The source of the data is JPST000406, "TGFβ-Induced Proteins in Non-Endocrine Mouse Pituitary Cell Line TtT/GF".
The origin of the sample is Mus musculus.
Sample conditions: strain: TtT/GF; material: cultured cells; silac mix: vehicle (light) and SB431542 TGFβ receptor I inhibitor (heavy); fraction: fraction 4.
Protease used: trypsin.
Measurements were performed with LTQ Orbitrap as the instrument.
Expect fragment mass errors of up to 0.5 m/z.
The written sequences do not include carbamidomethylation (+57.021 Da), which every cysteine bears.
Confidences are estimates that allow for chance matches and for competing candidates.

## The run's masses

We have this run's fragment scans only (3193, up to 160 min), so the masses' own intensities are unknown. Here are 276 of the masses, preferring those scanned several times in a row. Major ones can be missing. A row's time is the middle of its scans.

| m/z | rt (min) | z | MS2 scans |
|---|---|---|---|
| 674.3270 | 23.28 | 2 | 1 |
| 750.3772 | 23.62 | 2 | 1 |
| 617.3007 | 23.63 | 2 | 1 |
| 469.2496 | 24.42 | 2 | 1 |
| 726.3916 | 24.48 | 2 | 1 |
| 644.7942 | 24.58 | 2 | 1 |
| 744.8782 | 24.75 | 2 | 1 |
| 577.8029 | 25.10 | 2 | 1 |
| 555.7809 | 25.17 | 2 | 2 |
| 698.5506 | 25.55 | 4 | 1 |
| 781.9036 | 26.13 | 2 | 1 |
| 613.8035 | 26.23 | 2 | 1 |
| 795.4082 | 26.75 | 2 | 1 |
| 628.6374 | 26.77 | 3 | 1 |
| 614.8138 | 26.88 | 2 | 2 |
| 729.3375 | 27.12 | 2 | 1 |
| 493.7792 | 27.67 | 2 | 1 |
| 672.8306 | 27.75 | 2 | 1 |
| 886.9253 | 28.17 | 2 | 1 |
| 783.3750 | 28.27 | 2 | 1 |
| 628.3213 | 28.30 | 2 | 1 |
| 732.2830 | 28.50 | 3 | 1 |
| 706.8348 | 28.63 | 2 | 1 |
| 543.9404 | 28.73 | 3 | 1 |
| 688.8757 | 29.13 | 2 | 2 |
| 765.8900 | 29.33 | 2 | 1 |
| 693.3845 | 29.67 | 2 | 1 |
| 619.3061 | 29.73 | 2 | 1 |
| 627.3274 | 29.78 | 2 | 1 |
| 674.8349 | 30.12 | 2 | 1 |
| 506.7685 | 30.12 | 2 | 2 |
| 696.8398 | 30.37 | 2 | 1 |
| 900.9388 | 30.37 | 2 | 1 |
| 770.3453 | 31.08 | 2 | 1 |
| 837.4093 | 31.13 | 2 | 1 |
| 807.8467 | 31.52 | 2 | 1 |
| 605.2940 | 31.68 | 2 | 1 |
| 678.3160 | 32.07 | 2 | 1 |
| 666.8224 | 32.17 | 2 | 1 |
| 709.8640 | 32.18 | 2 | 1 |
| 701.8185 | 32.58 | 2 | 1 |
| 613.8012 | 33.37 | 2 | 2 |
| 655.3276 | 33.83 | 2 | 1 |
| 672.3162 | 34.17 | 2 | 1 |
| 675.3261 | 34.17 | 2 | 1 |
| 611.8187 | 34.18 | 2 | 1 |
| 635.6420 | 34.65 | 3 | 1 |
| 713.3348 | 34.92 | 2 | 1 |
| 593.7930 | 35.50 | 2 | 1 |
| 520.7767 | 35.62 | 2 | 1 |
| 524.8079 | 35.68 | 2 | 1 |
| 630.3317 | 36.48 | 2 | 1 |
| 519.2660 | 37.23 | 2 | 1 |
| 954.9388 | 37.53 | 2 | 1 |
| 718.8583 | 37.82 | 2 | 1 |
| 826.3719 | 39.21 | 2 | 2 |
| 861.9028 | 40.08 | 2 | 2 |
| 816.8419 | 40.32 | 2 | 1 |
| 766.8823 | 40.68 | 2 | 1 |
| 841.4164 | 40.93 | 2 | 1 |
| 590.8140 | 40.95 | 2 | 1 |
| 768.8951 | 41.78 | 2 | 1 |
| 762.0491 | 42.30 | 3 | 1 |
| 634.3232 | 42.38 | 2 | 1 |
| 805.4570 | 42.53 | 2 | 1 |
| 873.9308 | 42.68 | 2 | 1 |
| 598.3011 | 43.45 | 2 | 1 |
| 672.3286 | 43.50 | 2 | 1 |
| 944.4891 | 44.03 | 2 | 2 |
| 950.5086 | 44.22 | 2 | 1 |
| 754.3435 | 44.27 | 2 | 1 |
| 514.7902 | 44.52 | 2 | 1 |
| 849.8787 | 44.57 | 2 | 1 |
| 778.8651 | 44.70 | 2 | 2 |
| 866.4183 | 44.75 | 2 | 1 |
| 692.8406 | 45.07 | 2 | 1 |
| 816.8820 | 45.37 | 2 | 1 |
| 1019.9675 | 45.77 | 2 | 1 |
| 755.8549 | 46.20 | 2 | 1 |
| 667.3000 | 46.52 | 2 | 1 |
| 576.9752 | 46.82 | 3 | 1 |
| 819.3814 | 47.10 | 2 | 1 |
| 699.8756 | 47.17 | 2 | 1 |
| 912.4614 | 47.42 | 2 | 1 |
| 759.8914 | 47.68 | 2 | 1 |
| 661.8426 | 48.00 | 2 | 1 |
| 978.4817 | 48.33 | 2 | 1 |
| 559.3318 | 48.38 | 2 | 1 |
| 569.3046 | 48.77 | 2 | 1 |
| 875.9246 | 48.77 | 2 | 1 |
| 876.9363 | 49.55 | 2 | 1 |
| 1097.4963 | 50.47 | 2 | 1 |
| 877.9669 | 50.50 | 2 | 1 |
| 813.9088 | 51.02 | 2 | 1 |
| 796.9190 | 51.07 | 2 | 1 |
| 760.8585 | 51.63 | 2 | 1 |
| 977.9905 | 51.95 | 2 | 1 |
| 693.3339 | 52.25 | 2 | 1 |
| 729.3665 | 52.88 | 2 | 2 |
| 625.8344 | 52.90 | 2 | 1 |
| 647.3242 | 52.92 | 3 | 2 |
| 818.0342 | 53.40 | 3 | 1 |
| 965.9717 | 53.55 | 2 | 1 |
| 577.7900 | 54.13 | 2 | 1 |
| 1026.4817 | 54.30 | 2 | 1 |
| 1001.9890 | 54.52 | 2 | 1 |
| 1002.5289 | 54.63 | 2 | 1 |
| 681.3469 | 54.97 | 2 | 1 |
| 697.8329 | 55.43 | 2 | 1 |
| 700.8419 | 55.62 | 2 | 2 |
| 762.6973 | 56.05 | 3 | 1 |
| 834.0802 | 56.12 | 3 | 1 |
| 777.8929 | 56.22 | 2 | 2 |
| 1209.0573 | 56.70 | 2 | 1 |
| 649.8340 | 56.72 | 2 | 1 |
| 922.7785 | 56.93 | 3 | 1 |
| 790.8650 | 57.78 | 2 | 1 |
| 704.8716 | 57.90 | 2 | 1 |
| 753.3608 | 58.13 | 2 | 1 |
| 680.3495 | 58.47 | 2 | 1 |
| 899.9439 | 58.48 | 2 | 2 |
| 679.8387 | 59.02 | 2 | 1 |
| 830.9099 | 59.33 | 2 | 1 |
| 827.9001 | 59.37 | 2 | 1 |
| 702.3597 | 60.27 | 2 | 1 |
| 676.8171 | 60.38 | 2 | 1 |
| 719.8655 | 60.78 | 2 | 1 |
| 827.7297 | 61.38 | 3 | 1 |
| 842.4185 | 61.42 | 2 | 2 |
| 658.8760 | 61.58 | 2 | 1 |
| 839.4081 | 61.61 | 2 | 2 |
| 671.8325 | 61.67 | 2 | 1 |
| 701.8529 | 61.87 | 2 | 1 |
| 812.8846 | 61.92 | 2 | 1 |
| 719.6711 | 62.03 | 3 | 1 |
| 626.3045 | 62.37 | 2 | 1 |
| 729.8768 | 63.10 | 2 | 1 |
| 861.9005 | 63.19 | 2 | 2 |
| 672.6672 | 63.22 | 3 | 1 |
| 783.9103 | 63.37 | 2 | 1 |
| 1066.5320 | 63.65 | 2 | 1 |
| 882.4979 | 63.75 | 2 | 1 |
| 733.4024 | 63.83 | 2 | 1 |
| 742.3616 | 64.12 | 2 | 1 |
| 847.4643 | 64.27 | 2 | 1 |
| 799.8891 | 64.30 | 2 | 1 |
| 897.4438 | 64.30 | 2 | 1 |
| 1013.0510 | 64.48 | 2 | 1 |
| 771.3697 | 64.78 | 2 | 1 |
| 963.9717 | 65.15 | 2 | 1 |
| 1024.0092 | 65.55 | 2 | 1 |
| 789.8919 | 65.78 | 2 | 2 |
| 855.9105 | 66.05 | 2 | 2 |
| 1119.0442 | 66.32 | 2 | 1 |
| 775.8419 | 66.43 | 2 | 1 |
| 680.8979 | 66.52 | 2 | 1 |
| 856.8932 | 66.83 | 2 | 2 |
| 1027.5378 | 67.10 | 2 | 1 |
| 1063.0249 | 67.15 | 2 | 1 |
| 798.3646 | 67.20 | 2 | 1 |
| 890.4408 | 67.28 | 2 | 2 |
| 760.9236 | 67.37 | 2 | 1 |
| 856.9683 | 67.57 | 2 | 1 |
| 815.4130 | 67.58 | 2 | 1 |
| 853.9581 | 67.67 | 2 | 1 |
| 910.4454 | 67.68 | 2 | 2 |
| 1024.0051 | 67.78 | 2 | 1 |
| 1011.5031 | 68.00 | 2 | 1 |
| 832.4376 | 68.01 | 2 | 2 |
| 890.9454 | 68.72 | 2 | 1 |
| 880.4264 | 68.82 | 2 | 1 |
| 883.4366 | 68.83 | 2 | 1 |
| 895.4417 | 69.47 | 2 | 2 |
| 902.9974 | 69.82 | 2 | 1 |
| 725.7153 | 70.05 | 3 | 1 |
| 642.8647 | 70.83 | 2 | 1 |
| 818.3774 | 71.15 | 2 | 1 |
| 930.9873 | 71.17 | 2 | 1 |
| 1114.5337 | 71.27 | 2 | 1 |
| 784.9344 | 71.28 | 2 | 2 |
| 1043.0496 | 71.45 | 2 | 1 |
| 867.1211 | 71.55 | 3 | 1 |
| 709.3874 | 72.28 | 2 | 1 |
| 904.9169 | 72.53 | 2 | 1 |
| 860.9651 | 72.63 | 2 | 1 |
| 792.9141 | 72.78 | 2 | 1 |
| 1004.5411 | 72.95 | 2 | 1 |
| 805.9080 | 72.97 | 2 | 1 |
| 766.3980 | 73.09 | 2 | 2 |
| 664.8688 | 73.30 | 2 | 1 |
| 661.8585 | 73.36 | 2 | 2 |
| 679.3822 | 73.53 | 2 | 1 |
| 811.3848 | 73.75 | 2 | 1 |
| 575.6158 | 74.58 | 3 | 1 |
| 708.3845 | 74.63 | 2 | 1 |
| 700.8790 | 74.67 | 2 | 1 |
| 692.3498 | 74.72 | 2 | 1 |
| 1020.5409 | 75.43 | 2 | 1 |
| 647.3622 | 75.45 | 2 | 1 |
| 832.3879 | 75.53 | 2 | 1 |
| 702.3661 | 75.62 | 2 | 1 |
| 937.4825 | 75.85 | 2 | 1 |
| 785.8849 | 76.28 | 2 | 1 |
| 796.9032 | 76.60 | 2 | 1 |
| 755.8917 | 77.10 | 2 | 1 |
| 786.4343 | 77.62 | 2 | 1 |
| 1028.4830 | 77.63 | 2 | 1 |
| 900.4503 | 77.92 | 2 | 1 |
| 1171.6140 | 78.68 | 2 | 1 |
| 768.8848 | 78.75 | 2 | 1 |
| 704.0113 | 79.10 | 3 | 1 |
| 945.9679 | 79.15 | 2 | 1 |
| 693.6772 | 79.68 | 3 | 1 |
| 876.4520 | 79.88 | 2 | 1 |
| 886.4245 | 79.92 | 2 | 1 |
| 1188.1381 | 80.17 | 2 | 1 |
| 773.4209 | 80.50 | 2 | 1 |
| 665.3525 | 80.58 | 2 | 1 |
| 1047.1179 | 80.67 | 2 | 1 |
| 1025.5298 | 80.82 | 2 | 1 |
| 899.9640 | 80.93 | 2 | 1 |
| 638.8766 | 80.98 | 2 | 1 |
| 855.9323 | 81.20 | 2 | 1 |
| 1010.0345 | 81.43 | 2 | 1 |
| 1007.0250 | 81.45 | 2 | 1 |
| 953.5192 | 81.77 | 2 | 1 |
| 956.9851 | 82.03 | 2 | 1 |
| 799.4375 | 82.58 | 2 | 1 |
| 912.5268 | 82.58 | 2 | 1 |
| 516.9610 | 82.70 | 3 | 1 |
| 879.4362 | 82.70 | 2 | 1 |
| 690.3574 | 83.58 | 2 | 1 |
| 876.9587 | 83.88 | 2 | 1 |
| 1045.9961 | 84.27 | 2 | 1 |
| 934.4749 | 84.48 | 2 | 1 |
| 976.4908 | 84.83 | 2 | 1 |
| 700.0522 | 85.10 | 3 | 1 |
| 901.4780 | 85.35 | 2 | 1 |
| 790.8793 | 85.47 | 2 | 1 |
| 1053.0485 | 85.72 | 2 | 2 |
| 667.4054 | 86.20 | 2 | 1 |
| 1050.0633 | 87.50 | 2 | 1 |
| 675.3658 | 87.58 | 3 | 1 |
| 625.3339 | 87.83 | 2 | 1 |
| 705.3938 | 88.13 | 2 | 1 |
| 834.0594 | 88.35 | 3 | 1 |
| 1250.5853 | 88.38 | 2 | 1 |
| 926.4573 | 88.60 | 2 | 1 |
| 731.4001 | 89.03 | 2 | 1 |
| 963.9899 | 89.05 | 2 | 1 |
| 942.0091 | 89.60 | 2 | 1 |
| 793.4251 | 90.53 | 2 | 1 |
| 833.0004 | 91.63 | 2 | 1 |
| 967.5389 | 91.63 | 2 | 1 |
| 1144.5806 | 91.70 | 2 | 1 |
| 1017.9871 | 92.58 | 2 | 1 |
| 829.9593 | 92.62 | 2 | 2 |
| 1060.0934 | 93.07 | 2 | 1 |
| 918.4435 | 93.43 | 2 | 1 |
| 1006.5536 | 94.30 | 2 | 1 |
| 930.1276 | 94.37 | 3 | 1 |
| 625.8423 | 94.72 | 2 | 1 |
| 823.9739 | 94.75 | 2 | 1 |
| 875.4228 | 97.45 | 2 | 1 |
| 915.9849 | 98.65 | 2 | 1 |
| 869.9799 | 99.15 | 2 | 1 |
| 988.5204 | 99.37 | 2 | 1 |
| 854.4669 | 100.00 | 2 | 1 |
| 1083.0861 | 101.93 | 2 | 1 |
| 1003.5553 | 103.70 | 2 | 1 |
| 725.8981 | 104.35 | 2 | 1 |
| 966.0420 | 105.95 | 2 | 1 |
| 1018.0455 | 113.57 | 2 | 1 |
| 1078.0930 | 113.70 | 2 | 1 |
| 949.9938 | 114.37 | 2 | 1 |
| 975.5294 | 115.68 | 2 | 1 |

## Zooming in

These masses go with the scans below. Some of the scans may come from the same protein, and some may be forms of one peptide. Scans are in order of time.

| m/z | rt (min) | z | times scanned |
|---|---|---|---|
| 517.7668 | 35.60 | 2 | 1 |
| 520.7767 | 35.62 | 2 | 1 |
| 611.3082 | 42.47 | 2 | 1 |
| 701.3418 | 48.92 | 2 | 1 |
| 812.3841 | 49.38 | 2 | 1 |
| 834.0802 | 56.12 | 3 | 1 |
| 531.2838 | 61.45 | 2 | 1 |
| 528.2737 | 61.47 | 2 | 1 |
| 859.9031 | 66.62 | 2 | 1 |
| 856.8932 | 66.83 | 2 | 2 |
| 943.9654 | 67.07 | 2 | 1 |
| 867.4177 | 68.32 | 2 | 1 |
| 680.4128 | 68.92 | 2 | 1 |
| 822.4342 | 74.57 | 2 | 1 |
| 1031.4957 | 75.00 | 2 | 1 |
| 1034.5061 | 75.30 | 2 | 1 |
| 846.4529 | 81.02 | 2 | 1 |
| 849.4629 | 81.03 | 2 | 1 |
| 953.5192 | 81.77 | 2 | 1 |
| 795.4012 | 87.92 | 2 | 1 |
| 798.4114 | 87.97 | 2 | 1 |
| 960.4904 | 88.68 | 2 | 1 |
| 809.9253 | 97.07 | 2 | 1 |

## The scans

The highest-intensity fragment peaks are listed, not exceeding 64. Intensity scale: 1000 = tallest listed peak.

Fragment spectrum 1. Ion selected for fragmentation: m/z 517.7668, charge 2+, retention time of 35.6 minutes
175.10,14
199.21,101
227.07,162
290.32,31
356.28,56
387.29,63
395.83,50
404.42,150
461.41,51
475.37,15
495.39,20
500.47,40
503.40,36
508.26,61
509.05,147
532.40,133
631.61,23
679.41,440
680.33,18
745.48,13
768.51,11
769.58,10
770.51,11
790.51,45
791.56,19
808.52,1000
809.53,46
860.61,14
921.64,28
Peaks accounted for:
- y2, 290.32
- y3, 404.42
- y4, 532.40
- y5, 679.41
- y6, 808.52
- y7, 921.64
- y7(2+), 461.41
- b2, 227.07
- b3, 356.28
- b4, 503.40
- b5, 631.61
- b6, 745.48
- b7, 860.61
- y3-17, 387.29
- y6-18, 790.51
- y6-18(2+), 395.83
- a2, 199.21
- precursor-18(2+), 509.05
- y5 iso1, 680.33
- y6 iso1, 809.53
Suggested sequence: LLEFQNDR - near certain
Source protein: Ferritin light chain 1 (Ftl1, P29391)

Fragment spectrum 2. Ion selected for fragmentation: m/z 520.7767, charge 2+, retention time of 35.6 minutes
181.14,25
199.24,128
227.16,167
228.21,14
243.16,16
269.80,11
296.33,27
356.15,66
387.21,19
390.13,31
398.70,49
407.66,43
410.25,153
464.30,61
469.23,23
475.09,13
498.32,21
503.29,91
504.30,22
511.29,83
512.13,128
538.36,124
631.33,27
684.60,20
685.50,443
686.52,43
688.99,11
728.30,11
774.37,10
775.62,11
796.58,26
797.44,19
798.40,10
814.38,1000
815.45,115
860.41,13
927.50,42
Relative to scan 1, this peptide measures about 6.02 Da heavier. The peaks in common include that scan's b2, b3, b4, b5 and b7. Shifted by that mass: that scan's y2 to 296.33, y3 to 410.25, y4 to 538.36, y5 to 685.50, y6 to 814.38.
Peaks accounted for:
- y1, 181.14
- y2, 296.33
- y3, 410.25
- y4, 538.36
- y5, 685.50
- y6, 814.38
- y6(2+), 407.66
- y7, 927.50
- y7(2+), 464.30
- b2, 227.16
- b3, 356.15
- b4, 503.29
- b5, 631.33
- b7, 860.41
- y6-18(2+), 398.70
- a2, 199.24
- b4 iso1, 504.30
- y5 iso1, 686.52
- y6 iso1, 815.45
Suggested sequence: LLEFQNDR(+6) - near certain
Source protein: Ferritin light chain 1 (Ftl1, P29391)

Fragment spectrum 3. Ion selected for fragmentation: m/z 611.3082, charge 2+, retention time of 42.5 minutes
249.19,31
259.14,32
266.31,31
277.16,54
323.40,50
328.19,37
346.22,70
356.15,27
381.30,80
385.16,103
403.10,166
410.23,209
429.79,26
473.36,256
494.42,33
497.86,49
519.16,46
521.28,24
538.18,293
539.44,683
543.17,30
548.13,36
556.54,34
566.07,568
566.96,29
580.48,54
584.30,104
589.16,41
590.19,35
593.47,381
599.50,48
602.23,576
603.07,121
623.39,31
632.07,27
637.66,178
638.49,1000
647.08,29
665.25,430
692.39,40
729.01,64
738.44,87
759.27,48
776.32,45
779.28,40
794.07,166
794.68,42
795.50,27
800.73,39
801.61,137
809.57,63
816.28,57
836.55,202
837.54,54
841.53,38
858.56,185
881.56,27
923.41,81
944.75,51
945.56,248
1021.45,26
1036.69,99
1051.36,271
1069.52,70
Peaks accounted for:
- y2, 266.31
- y3, 323.40
- y4, 410.23
- y5, 539.44
- y6, 638.49
- y7, 801.61
- y8, 858.56
- y8(2+), 429.79
- y9, 945.56
- y9(2+), 473.36
- b2, 277.16
- b5, 584.30
- b10, 1069.52
- y5-18, 521.28
- y8-17, 841.53
- b2-18, 259.14
- b3-18, 346.22
- b4-18, 403.10
- precursor-18(2+), 602.23
Suggested sequence: EFSGYVESGLK(+6) - near certain
Source protein: Annexin A7 (Anxa7, Q07076)

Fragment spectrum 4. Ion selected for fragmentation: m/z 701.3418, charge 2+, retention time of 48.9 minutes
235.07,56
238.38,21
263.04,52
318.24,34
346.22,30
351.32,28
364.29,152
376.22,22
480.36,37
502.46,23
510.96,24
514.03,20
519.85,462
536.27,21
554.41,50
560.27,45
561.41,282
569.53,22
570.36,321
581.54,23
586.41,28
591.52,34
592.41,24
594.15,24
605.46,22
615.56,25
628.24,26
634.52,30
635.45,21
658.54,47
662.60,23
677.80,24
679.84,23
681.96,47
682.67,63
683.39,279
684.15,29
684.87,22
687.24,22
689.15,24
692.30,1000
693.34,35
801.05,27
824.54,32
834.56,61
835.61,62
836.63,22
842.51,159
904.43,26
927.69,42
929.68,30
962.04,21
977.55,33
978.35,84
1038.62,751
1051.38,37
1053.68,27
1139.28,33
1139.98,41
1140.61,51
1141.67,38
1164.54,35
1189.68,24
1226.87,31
Peaks accounted for:
- y2, 238.38
- y3, 351.32
- y4, 480.36
- y5, 581.54
- y7, 842.51
- y9, 1038.62
- y9(2+), 519.85
- y10(2+), 570.36
- b2, 263.04
- b3, 364.29
- b5, 560.27
- b9, 1051.38
- b10, 1164.54
- y7-18, 824.54
- y10-18(2+), 561.41
- b3-18, 346.22
- b8-18, 904.43
- a2, 235.07
- precursor-18(2+), 692.30
Suggested sequence: DFTPVCTTELGR(+6) - near certain
Source protein: Peroxiredoxin-6 (Prdx6, O08709)

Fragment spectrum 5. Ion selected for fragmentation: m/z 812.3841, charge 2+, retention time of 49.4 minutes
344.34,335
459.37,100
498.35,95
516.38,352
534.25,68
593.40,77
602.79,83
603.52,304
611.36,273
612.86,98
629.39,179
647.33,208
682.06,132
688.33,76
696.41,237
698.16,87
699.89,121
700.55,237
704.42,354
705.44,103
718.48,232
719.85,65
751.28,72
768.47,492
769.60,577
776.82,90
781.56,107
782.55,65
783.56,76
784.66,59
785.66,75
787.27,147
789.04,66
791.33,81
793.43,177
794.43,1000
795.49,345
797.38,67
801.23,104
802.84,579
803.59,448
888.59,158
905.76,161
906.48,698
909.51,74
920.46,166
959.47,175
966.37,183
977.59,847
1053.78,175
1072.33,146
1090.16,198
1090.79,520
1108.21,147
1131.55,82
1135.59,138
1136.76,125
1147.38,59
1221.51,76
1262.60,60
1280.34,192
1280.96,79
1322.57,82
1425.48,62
Peaks accounted for:
- y2, 344.34
- y3, 459.37
- y4, 516.38
- y5, 603.52
- y6, 704.42
- y8, 906.48
- y9, 977.59
- y10, 1090.79
- y11, 1221.51
- y11(2+), 611.36
- y12, 1322.57
- b5, 534.25
- b6, 647.33
- b7, 718.48
- b9, 920.46
- y4-18, 498.35
- y9-18, 959.47
- b6-18, 629.39
- b7-18, 700.55
- b13-18, 1262.60
- precursor-18(2+), 803.59
- y6 iso1, 705.44
Suggested sequence: TLSTMIASDTSGDYR(+6) - near certain
Source protein: Annexin A7 (Anxa7, Q07076)

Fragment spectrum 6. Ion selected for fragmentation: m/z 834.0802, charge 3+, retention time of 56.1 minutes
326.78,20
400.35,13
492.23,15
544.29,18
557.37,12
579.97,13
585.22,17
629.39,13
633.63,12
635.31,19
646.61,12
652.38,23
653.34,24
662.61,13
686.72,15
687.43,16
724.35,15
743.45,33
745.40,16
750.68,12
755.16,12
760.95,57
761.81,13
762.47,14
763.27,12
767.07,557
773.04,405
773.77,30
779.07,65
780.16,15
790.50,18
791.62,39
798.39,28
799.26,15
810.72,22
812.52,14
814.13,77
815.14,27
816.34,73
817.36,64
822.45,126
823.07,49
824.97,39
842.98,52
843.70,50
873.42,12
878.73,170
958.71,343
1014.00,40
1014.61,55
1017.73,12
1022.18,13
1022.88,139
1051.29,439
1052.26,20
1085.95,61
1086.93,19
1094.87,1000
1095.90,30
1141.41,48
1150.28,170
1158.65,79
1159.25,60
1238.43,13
Peaks accounted for:
- y5, 652.38
- y5(2+), 326.78
- y12(2+), 743.45
- y13(2+), 779.07
- y15(2+), 842.98
- y16(2+), 878.73
- y17(2+), 958.71
- y18(2+), 1022.88
- y19(2+), 1051.29
- y20(2+), 1094.87
- y21(3+), 773.04
- b8, 816.34
- b8-18, 798.39
- b8-18 iso1, 799.26
Suggested sequence: ALQSGQCAGAALDVFTEEPPR(+6)DR(+6) - near certain
Source protein: D-3-phosphoglycerate dehydrogenase (Phgdh, Q61753)

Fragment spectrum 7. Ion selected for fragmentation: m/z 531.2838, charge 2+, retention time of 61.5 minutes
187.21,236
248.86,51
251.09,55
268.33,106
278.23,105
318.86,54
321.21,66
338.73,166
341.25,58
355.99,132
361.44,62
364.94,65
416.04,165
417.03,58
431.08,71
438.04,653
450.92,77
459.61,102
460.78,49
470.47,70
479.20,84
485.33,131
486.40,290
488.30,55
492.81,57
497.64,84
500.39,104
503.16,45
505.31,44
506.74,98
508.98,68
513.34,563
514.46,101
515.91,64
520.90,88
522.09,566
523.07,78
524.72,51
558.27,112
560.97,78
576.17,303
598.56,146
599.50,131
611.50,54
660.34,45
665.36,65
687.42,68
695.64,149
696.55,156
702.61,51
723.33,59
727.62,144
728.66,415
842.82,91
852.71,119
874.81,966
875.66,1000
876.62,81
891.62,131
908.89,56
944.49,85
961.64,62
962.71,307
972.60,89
Peaks accounted for:
- y2, 268.33
- y4, 486.40
- y6, 728.66
- y6(2+), 364.94
- y7, 875.66
- y8, 962.71
- b2, 187.21
- b6, 723.33
- y6-18(2+), 355.99
- b8-18, 891.62
- precursor-18(2+), 522.09
- y7 iso1, 876.62
Suggested sequence: VSFELFADK(+6) - near certain
Source protein: Peptidyl-prolyl cis-trans isomerase A (Ppia, P17742)

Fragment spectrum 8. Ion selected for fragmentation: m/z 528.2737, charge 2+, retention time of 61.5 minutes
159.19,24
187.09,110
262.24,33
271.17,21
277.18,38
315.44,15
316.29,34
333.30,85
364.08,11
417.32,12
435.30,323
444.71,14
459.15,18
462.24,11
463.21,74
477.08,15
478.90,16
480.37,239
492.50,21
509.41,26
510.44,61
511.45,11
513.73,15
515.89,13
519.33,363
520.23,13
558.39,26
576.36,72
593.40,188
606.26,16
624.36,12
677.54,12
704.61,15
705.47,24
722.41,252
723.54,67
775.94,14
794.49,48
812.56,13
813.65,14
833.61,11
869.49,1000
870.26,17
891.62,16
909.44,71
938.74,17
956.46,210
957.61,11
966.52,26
Compared with scan 7, this peptide measures about 6.02 Da lighter. Shared peaks include scan 7's b2. Shifted by that mass: scan 7's y2 to 262.24, y4 to 480.37, y6 to 722.41, y7 to 869.49, y8 to 956.46.
Peaks accounted for:
- y2, 262.24
- y3, 333.30
- y4, 480.37
- y5, 593.40
- y6, 722.41
- y7, 869.49
- y7(2+), 435.30
- y8, 956.46
- b2, 187.09
- b7, 794.49
- b8, 909.44
- b5-18, 558.39
- a2, 159.19
- precursor-18(2+), 519.33
- y8 iso1, 957.61
Suggested sequence: VSFELFADK - near certain
Source protein: Peptidyl-prolyl cis-trans isomerase A (Ppia, P17742)

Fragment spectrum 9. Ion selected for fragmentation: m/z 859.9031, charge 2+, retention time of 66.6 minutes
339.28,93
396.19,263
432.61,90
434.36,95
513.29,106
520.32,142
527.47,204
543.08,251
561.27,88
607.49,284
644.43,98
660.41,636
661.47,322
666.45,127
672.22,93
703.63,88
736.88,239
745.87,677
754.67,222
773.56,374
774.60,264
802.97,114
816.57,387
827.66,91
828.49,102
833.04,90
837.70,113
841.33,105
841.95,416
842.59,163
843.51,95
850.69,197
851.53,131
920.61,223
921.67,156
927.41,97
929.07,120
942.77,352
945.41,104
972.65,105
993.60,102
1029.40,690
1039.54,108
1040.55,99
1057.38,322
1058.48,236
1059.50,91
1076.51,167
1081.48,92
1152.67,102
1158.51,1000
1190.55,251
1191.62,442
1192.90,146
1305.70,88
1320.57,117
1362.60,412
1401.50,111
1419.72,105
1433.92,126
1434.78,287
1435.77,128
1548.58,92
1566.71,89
Peaks accounted for:
- y4, 520.32
- y5, 607.49
- y6, 754.67
- y8, 942.77
- y9, 1029.40
- y10, 1158.51
- y11, 1305.70
- y12, 1362.60
- y13(2+), 745.87
- b5, 561.27
- b13, 1419.72
- b14, 1566.71
- b3-18, 339.28
- b4-18, 396.19
- b6-18, 672.22
- b14-18, 1548.58
Suggested sequence: EVQGFESSTFSGYFK(+6) - near certain
Source protein: Gelsolin (Gsn, P13020)

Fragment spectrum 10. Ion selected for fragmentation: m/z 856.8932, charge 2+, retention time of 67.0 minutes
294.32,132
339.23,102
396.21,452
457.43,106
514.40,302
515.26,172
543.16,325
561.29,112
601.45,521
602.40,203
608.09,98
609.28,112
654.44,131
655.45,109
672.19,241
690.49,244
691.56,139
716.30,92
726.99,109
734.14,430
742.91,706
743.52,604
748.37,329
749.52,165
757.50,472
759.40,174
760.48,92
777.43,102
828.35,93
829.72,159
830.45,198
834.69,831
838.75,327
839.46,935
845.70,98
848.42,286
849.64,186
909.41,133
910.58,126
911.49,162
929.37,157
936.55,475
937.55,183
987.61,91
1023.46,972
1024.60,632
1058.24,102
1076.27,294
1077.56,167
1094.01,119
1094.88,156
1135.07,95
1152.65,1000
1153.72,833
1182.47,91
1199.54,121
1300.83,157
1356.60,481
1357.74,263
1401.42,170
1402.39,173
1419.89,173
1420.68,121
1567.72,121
Compared with scan 9, the neutral mass is about 6.02 Da lighter. The peaks in common include scan 9's b5 and b13. Moved by the same mass: that scan's y4 to 514.40, y5 to 601.45, y6 to 748.37, y8 to 936.55, y9 to 1023.46.
Peaks accounted for:
- y2, 294.32
- y3, 457.43
- y4, 514.40
- y5, 601.45
- y6, 748.37
- y8, 936.55
- y9, 1023.46
- y10, 1152.65
- y12, 1356.60
- y13(2+), 742.91
- b5, 561.29
- b6, 690.49
- b7, 777.43
- b11, 1199.54
- b13, 1419.89
- b3-18, 339.23
- b4-18, 396.21
- b7-18, 759.40
- b11-17, 1182.47
- y5 iso1, 602.40
- b6 iso1, 691.56
- y6 iso1, 749.52
- b7-18 iso1, 760.48
- y8 iso1, 937.55
- y9 iso1, 1024.60
- y10 iso1, 1153.72
- y12 iso1, 1357.74
Suggested sequence: EVQGFESSTFSGYFK - near certain
Source protein: Gelsolin (Gsn, P13020)

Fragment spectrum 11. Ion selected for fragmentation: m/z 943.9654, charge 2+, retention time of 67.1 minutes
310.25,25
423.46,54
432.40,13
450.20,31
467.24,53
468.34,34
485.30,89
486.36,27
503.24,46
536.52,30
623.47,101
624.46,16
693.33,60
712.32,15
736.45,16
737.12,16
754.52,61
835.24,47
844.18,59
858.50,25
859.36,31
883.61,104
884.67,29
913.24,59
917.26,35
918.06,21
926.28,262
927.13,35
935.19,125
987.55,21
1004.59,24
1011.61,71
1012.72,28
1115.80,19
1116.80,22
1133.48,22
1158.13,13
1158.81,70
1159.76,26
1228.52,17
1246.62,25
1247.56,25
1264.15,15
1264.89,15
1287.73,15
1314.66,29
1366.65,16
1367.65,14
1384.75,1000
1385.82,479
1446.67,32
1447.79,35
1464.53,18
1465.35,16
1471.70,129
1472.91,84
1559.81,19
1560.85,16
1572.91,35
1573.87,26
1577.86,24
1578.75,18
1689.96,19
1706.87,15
Peaks accounted for:
- y2, 310.25
- y3, 423.46
- y4, 536.52
- y5, 623.47
- y6, 754.52
- y7, 883.61
- y8, 1011.61
- y9, 1158.81
- y11, 1384.75
- y12, 1471.70
- y13, 1572.91
- y14(2+), 844.18
- b5, 503.24
- b9, 1004.59
- b10, 1133.48
- b14, 1577.86
- b15, 1706.87
- b5-18, 485.30
- b8-18, 858.50
- b8-17, 859.36
- b9-17, 987.55
- b11-18, 1246.62
- b11-17, 1247.56
- b13-18, 1446.67
- b13-17, 1447.79
- b14-18, 1559.81
- precursor-18(2+), 935.19
- y5 iso1, 624.46
- y7 iso1, 884.67
- y8 iso1, 1012.72
- y9 iso1, 1159.76
- y11 iso1, 1385.82
- y13 iso1, 1573.87
- b14 iso1, 1578.75
Suggested sequence: LSNTSPEFQEMSLLER(+6) - near certain
Source protein: Phosphatidylinositol-3-phosphatase SAC1 (Sacm1l, Q9EP69)

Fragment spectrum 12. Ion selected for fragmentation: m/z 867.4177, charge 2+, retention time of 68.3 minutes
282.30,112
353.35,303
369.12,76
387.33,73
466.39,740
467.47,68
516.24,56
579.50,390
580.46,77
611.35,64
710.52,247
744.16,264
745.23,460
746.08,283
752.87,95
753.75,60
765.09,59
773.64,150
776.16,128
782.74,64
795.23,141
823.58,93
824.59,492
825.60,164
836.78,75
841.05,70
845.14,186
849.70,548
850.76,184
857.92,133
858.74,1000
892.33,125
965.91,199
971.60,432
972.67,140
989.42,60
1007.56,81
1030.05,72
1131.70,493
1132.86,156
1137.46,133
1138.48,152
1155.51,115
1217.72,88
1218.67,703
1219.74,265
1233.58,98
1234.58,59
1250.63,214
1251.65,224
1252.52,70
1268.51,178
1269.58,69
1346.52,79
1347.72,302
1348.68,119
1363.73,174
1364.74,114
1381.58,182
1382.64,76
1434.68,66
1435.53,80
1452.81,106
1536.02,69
Peaks accounted for:
- y2, 282.30
- y3, 353.35
- y4, 466.39
- y5, 579.50
- y6, 710.52
- y7, 824.59
- y8, 971.60
- y9, 1131.70
- y10, 1218.67
- y11, 1347.72
- b4, 387.33
- b5, 516.24
- b10, 1155.51
- b11, 1268.51
- b12, 1381.58
- b13, 1452.81
- y13-18(2+), 773.64
- b4-18, 369.12
- b8-18, 892.33
- b10-18, 1137.46
- b10-17, 1138.48
- b11-18, 1250.63
- b11-17, 1251.65
- b12-18, 1363.73
- b13-18, 1434.68
- precursor-18(2+), 858.74
- y4 iso1, 467.47
- y5 iso1, 580.46
- y7 iso1, 825.60
- y8 iso1, 972.67
- y9 iso1, 1132.86
- y10 iso1, 1219.74
- b11-17 iso1, 1252.52
- b11 iso1, 1269.58
- y11 iso1, 1348.68
- b12-18 iso1, 1364.74
- b12 iso1, 1382.64
Suggested sequence: LGTDESCFNMILATR(+6) - near certain
Source protein: Annexin A7 (Anxa7, Q07076)

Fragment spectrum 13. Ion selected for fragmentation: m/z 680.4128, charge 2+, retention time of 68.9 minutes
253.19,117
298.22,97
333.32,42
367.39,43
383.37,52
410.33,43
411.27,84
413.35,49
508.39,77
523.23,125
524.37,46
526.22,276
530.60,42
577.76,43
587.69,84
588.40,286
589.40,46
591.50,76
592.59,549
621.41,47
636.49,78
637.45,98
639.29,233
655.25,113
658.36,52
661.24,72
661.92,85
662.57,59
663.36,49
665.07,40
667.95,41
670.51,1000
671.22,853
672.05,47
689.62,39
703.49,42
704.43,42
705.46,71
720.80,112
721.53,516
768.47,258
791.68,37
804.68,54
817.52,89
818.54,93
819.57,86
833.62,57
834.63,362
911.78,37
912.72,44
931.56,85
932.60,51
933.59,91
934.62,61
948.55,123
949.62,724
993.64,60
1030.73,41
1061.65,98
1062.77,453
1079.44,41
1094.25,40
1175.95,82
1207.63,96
Peaks accounted for:
- y3, 367.39
- y5, 592.59
- y6, 721.53
- y7, 834.63
- y8, 949.62
- y9, 1062.77
- y10, 1175.95
- y10(2+), 588.40
- b3, 298.22
- b4, 411.27
- b5, 526.22
- b6, 639.29
- b7, 768.47
- b9, 993.64
- b11, 1207.63
- y6-18, 703.49
- y6-17, 704.43
- y7-17, 817.52
- y8-18, 931.56
- b5-18, 508.39
- b6-18, 621.41
- a4, 383.37
- precursor-18(2+), 671.22
Suggested sequence: IAILDIEPQTLK(+6) - near certain
Source protein: 55 kDa erythrocyte membrane protein (Mpp1, P70290)

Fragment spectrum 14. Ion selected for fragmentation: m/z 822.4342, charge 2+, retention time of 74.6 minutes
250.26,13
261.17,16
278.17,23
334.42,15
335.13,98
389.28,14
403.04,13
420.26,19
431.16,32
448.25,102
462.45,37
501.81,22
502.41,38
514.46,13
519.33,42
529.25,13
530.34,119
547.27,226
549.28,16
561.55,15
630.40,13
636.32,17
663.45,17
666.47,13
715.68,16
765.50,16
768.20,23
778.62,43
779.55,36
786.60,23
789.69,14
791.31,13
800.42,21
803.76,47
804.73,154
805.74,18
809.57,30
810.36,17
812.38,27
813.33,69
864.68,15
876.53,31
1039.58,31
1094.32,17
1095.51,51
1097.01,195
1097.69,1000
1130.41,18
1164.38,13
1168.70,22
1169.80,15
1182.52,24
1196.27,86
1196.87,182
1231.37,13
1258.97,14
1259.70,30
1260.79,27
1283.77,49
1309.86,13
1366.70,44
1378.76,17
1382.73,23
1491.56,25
Peaks accounted for:
- y9, 1097.69
- y12, 1366.70
- b2, 278.17
- b3, 335.13
- b4, 448.25
- b5, 547.27
- b4-17, 431.16
- b5-17, 530.34
- a5, 519.33
- precursor-18(2+), 813.33
Suggested sequence: NYGLVPEEDITFIK(+6) - near certain
Source protein: Deoxynucleoside triphosphate triphosphohydrolase SAMHD1 (Samhd1, Q60710)

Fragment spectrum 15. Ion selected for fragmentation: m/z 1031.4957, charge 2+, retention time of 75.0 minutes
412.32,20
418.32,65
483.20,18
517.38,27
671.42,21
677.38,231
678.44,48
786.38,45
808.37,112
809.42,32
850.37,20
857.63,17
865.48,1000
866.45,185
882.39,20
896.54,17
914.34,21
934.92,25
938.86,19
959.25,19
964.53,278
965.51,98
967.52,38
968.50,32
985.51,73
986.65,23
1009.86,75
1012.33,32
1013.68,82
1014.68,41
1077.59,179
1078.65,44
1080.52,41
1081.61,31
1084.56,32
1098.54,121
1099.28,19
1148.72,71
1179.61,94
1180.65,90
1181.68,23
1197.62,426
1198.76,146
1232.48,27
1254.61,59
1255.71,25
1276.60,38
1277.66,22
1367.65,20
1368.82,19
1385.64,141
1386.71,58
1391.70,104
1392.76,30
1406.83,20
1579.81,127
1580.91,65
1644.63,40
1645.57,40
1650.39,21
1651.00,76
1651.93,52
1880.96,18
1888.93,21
Peaks accounted for:
- y3, 418.32
- y4, 517.38
- y5, 677.38
- y6, 808.37
- y7, 865.48
- y8, 964.53
- y9, 1077.59
- y10, 1148.72
- y11, 1276.60
- y12, 1391.70
- y14, 1579.81
- b4, 412.32
- b7, 671.42
- b8, 786.38
- b10, 985.51
- b11, 1098.54
- b12, 1197.62
- b13, 1254.61
- b14, 1385.64
- b9-18, 896.54
- b10-18, 967.52
- b11-18, 1080.52
- b12-18, 1179.61
- y5 iso1, 678.44
- y6 iso1, 809.42
- y7 iso1, 866.45
- y8 iso1, 965.51
- b10 iso1, 986.65
- y9 iso1, 1078.65
- b12 iso1, 1198.76
- b13 iso1, 1255.71
- y11 iso1, 1277.66
- b14 iso1, 1386.71
- y12 iso1, 1392.76
- y14 iso1, 1580.91
Suggested sequence: GQLIAGMDQALVGMCVNER - near certain
Source protein: Peptidyl-prolyl cis-trans isomerase FKBP9 (Fkbp9, Q9Z247)

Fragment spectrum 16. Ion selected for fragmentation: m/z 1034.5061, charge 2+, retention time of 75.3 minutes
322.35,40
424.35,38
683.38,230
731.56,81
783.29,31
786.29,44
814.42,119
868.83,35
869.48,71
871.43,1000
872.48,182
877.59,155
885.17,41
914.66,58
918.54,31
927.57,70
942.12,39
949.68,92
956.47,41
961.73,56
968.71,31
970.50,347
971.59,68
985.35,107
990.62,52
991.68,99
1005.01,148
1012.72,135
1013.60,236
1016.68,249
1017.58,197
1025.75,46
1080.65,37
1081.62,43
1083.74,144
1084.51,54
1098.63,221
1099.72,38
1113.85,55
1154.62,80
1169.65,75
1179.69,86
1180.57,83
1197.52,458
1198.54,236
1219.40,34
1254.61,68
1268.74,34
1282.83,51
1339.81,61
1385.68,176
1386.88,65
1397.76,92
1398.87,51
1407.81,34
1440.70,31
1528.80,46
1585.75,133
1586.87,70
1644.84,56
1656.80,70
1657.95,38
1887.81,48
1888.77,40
Relative to scan 15, the neutral mass is about 6.02 Da heavier. The peaks in common include that scan's b8, b11, b12, b13 and b14. Moved by the same mass: scan 15's y3 to 424.35, y5 to 683.38, y6 to 814.42, y7 to 871.43, y8 to 970.50.
Peaks accounted for:
- y3, 424.35
- y5, 683.38
- y6, 814.42
- y7, 871.43
- y8, 970.50
- y9, 1083.74
- y10, 1154.62
- y11, 1282.83
- y12, 1397.76
- y14, 1585.75
- y15, 1656.80
- y17(2+), 942.12
- b8, 786.29
- b9, 914.66
- b11, 1098.63
- b12, 1197.52
- b13, 1254.61
- b14, 1385.68
- b16, 1644.84
- b18, 1887.81
- b11-18, 1080.65
- b11-17, 1081.62
- b12-18, 1179.69
- a12, 1169.65
- precursor-18(2+), 1025.75
- y7 iso1, 872.48
- y8 iso1, 971.59
- b11 iso1, 1099.72
- b12 iso1, 1198.54
- y12 iso1, 1398.87
- y14 iso1, 1586.87
- y15 iso1, 1657.95
- b18 iso1, 1888.77
Suggested sequence: GQLIAGMDQALVGMCVNER(+6) - near certain
Source protein: Peptidyl-prolyl cis-trans isomerase FKBP9 (Fkbp9, Q9Z247)

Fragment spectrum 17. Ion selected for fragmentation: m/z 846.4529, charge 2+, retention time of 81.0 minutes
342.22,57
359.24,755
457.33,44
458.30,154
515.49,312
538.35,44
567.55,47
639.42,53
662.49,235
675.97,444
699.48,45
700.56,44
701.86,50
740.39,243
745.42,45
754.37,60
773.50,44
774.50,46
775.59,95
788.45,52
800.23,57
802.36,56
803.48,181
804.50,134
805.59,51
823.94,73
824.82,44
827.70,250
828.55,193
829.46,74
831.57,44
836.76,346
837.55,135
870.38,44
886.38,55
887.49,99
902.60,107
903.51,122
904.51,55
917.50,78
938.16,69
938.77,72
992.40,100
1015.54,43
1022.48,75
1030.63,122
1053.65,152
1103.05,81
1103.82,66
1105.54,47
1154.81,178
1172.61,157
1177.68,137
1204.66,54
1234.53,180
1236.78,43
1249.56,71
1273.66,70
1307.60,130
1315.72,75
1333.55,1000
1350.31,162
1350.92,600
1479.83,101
Peaks accounted for:
- y3, 359.24
- y4, 458.30
- y5, 515.49
- y6, 662.49
- y7, 775.59
- y8, 938.77
- y9, 1053.65
- y10, 1154.81
- y12, 1350.92
- y12(2+), 675.97
- y13, 1479.83
- y13(2+), 740.39
- b5, 538.35
- b6, 639.42
- b7, 754.37
- b8, 917.50
- b9, 1030.63
- b10, 1177.68
- b11, 1234.53
- b12, 1333.55
- y11-17, 1236.78
- b12-18, 1315.72
Suggested sequence: LVEPVTDYLFGVPSR - near certain
Source protein: Platelet-derived growth factor receptor beta (Pdgfrb, P05622)

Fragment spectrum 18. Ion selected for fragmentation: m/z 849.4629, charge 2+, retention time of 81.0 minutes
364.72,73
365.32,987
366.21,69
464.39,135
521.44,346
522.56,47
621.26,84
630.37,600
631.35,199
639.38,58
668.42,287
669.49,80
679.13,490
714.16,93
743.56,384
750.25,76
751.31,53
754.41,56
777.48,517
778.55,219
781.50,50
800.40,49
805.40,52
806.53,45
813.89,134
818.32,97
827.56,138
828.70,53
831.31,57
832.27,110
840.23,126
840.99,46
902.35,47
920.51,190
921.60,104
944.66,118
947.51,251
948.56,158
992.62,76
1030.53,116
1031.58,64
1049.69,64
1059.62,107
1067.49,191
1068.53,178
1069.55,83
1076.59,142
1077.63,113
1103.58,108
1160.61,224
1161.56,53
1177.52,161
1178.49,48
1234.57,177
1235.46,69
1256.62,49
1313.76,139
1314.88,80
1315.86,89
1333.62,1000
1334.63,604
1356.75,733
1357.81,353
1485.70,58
Relative to scan 17, this peptide measures about 6.02 Da heavier. Recurring here: that scan's b6, b7, b9, b10, b11 and b12. Moved by the same mass: scan 17's y3 to 365.32, y4 to 464.39, y5 to 521.44, y6 to 668.42, y7 to 781.50.
Peaks accounted for:
- y3, 365.32
- y4, 464.39
- y5, 521.44
- y6, 668.42
- y7, 781.50
- y8, 944.66
- y9, 1059.62
- y10, 1160.61
- y11(2+), 630.37
- y12, 1356.75
- y12(2+), 679.13
- y13, 1485.70
- y13(2+), 743.56
- b6, 639.38
- b7, 754.41
- b9, 1030.53
- b10, 1177.52
- b11, 1234.57
- b12, 1333.62
- b6-18, 621.26
- b12-18, 1315.86
- precursor-18(2+), 840.23
- y3 iso1, 366.21
- y5 iso1, 522.56
- y6 iso1, 669.49
- b9 iso1, 1031.58
- y10 iso1, 1161.56
- b10 iso1, 1178.49
- b11 iso1, 1235.46
- b12 iso1, 1334.63
- y12 iso1, 1357.81
Suggested sequence: LVEPVTDYLFGVPSR(+6) - near certain
Source protein: Platelet-derived growth factor receptor beta (Pdgfrb, P05622)

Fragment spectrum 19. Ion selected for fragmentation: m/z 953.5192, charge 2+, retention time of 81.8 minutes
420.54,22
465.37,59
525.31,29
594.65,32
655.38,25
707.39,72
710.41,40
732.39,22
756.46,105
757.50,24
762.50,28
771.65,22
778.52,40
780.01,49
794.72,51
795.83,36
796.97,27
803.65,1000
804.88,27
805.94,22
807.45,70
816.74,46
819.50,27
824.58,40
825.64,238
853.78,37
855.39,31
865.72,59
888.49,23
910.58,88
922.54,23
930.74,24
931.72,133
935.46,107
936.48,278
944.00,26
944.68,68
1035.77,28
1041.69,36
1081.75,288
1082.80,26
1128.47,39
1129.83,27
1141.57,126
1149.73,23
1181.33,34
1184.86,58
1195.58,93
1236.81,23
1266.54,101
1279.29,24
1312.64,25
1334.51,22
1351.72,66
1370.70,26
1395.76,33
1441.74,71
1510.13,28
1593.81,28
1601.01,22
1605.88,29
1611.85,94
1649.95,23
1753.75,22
Peaks accounted for:
- y4, 465.37
- y6, 707.39
- y7, 778.52
- y9, 936.48
- y12, 1236.81
- y13, 1351.72
- b10, 1041.69
- b11, 1128.47
- b13, 1312.64
- b14, 1441.74
- b16, 1611.85
- b16-18, 1593.81
- a7, 756.46
- precursor-18(2+), 944.68
Suggested sequence: TVLQIDNSVASALEGINR(+6) - near certain
Source protein: Mitochondrial import receptor subunit TOM34 (Tomm34, Q9CYG7)

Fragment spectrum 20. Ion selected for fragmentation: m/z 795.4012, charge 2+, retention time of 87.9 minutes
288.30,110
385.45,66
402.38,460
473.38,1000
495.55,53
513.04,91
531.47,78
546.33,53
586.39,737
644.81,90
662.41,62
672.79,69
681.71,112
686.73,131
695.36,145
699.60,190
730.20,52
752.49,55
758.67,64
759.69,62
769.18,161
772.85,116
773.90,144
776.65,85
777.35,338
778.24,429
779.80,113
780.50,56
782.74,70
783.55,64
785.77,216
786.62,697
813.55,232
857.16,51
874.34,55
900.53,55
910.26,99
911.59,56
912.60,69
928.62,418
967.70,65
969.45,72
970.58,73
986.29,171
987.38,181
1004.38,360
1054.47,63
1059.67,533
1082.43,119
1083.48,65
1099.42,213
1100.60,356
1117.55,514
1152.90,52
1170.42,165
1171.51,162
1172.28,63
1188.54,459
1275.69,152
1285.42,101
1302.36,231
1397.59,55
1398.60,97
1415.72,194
Peaks accounted for:
- y2, 288.30
- y4, 473.38
- y5, 586.39
- y6, 699.60
- y7, 813.55
- y8, 928.62
- y9, 1059.67
- y11, 1275.69
- y12(2+), 695.36
- b5, 531.47
- b6, 662.41
- b7, 777.35
- b9, 1004.38
- b10, 1117.55
- b13, 1415.72
- y8-17, 911.59
- b8-17, 874.34
- b9-18, 986.29
- b9-17, 987.38
- b10-18, 1099.42
- b10-17, 1100.60
- b13-18, 1397.59
- b13-17, 1398.60
- y3 or b4, 402.38
- y10 or b11, 1188.54
- precursor-18(2+), 786.62
Suggested sequence: SLNSEMDNILANLR - near certain
Source protein: Trifunctional enzyme subunit alpha, mitochondrial (Hadha, Q8BMS1)

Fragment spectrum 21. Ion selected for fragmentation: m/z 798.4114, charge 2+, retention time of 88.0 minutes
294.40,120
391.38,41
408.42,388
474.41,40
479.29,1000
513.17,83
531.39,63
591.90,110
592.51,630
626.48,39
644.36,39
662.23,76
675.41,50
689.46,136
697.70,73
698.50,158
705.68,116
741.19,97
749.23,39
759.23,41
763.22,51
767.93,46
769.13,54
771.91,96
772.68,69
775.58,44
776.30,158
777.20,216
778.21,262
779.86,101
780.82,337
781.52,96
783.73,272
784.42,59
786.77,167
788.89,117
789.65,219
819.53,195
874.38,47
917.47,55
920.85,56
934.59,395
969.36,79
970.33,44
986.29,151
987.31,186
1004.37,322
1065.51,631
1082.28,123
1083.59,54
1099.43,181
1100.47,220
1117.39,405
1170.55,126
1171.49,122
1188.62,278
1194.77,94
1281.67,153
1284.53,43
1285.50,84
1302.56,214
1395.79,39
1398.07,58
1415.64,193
Against scan 20, the neutral mass is about 6.02 Da heavier. Recurring here: scan 20's b5, b6, b7, b9, b10 and b13. Shifted by that mass: that scan's y2 to 294.40, y4 to 479.29, y5 to 592.51, y6 to 705.68, y7 to 819.53.
Peaks accounted for:
- y2, 294.40
- y3, 408.42
- y4, 479.29
- y5, 592.51
- y6, 705.68
- y7, 819.53
- y8, 934.59
- y9, 1065.51
- y10, 1194.77
- y11, 1281.67
- y12, 1395.79
- y12(2+), 698.50
- b5, 531.39
- b6, 662.23
- b7, 777.20
- b9, 1004.37
- b10, 1117.39
- b11, 1188.62
- b12, 1302.56
- b13, 1415.64
- y3-17, 391.38
- y8-17, 917.47
- y12-18(2+), 689.46
- b5-18, 513.17
- b6-18, 644.36
- b7-18, 759.23
- b8-17, 874.38
- b9-18, 986.29
- b9-17, 987.31
- b10-18, 1099.43
- b10-17, 1100.47
- b11-18, 1170.55
- b12-18, 1284.53
- b12-17, 1285.50
- a7, 749.23
- precursor-18(2+), 789.65
Suggested sequence: SLNSEMDNILANLR(+6) - near certain
Source protein: Trifunctional enzyme subunit alpha, mitochondrial (Hadha, Q8BMS1)

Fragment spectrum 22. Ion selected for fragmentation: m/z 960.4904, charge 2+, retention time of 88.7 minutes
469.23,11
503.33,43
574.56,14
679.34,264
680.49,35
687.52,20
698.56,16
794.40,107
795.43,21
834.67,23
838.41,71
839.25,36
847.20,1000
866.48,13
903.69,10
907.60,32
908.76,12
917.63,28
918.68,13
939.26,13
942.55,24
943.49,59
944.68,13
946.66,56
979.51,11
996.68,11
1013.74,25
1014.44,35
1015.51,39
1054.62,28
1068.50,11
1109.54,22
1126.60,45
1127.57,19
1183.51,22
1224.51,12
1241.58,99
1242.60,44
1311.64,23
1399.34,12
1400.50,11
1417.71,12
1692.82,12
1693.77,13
Peaks accounted for:
- y3, 469.23
- y5, 679.34
- y6, 794.40
- y7, 907.60
- y8, 1054.62
- y9, 1183.51
- y10, 1311.64
- y14(2+), 847.20
- b8, 866.48
- b10, 1126.60
- b11, 1241.58
- b10-17, 1109.54
- y5 iso1, 680.49
- y6 iso1, 795.43
- y7 iso1, 908.76
- b10 iso1, 1127.57
- b11 iso1, 1242.60
Suggested sequence: NIPNGLQEFLDPLCQR(+6) - near certain
Source protein: Afadin (Afdn, Q9QZQ1)

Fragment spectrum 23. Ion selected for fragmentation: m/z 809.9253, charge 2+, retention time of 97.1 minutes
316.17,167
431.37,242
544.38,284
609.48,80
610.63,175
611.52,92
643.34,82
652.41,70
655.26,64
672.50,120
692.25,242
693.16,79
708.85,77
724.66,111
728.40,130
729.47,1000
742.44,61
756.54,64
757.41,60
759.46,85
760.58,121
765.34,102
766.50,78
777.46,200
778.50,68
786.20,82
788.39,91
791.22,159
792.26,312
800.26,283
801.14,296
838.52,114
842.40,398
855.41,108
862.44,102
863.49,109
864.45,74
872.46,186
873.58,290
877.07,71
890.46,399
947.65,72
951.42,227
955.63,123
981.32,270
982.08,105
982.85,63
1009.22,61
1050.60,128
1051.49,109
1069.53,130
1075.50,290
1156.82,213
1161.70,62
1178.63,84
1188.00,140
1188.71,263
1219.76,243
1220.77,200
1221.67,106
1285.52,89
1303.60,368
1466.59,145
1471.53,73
Peaks accounted for:
- y3, 431.37
- y4, 544.38
- y5, 672.50
- y6, 729.47
- y7, 842.40
- y8, 955.63
- y9, 1069.53
- y10, 1156.82
- y11(2+), 652.41
- y12(2+), 708.85
- b7, 777.46
- b8, 890.46
- b9, 947.65
- b10, 1075.50
- b11, 1188.71
- b13, 1466.59
- y5-17, 655.26
- b7-18, 759.46
- b8-18, 872.46
- b8-17, 873.58
- b3 or y2, 316.17
- y11 or b12, 1303.60
- precursor-18(2+), 801.14
- b7 iso1, 778.50
Suggested sequence: DSIFSNLIGQLDYK(+6) - near certain
Source protein: Trifunctional enzyme subunit alpha, mitochondrial (Hadha, Q8BMS1)

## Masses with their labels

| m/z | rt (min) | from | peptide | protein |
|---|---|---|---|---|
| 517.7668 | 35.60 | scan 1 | LLEFQNDR | Ftl1 |
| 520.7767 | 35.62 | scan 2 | LLEFQNDR(+6) | Ftl1 |
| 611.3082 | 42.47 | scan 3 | EFSGYVESGLK(+6) | Anxa7 |
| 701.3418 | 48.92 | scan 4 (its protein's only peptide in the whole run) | DFTPVCTTELGR(+6) | Prdx6 (rests on one peptide) |
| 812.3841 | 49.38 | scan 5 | TLSTMIASDTSGDYR(+6) | Anxa7 |
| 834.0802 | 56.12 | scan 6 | ALQSGQCAGAALDVFTEEPPR(+6)DR(+6) | Phgdh |
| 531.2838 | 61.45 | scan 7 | VSFELFADK(+6) | Ppia |
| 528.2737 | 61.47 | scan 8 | VSFELFADK | Ppia |
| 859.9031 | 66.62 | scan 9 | EVQGFESSTFSGYFK(+6) | Gsn |
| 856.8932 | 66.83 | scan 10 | EVQGFESSTFSGYFK | Gsn |
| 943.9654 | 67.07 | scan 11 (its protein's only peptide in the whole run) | LSNTSPEFQEMSLLER(+6) | Sacm1l (rests on one peptide) |
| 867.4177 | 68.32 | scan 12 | LGTDESCFNMILATR(+6) | Anxa7 |
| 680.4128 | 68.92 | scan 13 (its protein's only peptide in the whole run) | IAILDIEPQTLK(+6) | Mpp1 (rests on one peptide) |
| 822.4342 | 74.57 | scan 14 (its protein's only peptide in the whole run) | NYGLVPEEDITFIK(+6) | Samhd1 (rests on one peptide) |
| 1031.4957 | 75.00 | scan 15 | GQLIAGMDQALVGMCVNER | Fkbp9 |
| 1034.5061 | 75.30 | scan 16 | GQLIAGMDQALVGMCVNER(+6) | Fkbp9 |
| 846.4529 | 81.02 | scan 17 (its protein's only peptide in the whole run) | LVEPVTDYLFGVPSR | Pdgfrb (rests on one peptide) |
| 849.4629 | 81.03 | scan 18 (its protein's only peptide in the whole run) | LVEPVTDYLFGVPSR(+6) | Pdgfrb (rests on one peptide) |
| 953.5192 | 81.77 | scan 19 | TVLQIDNSVASALEGINR(+6) | Tomm34 |
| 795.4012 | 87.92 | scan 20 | SLNSEMDNILANLR | Hadha |
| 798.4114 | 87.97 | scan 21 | SLNSEMDNILANLR(+6) | Hadha |
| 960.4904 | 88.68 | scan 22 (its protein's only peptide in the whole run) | NIPNGLQEFLDPLCQR(+6) | Afdn (rests on one peptide) |
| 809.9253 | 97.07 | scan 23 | DSIFSNLIGQLDYK(+6) | Hadha |

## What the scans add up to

- Scans 3, 5 and 12: 3 peptides of Annexin A7 (Anxa7, Q07076). These scans cover residues 332-346, 373-383 and 440-454 of its 463 residues.
- Scans 20, 21 and 23: 2 peptides of Trifunctional enzyme subunit alpha, mitochondrial (Hadha, Q8BMS1). These scans cover residues 423-436 and 647-660 of its 763 residues.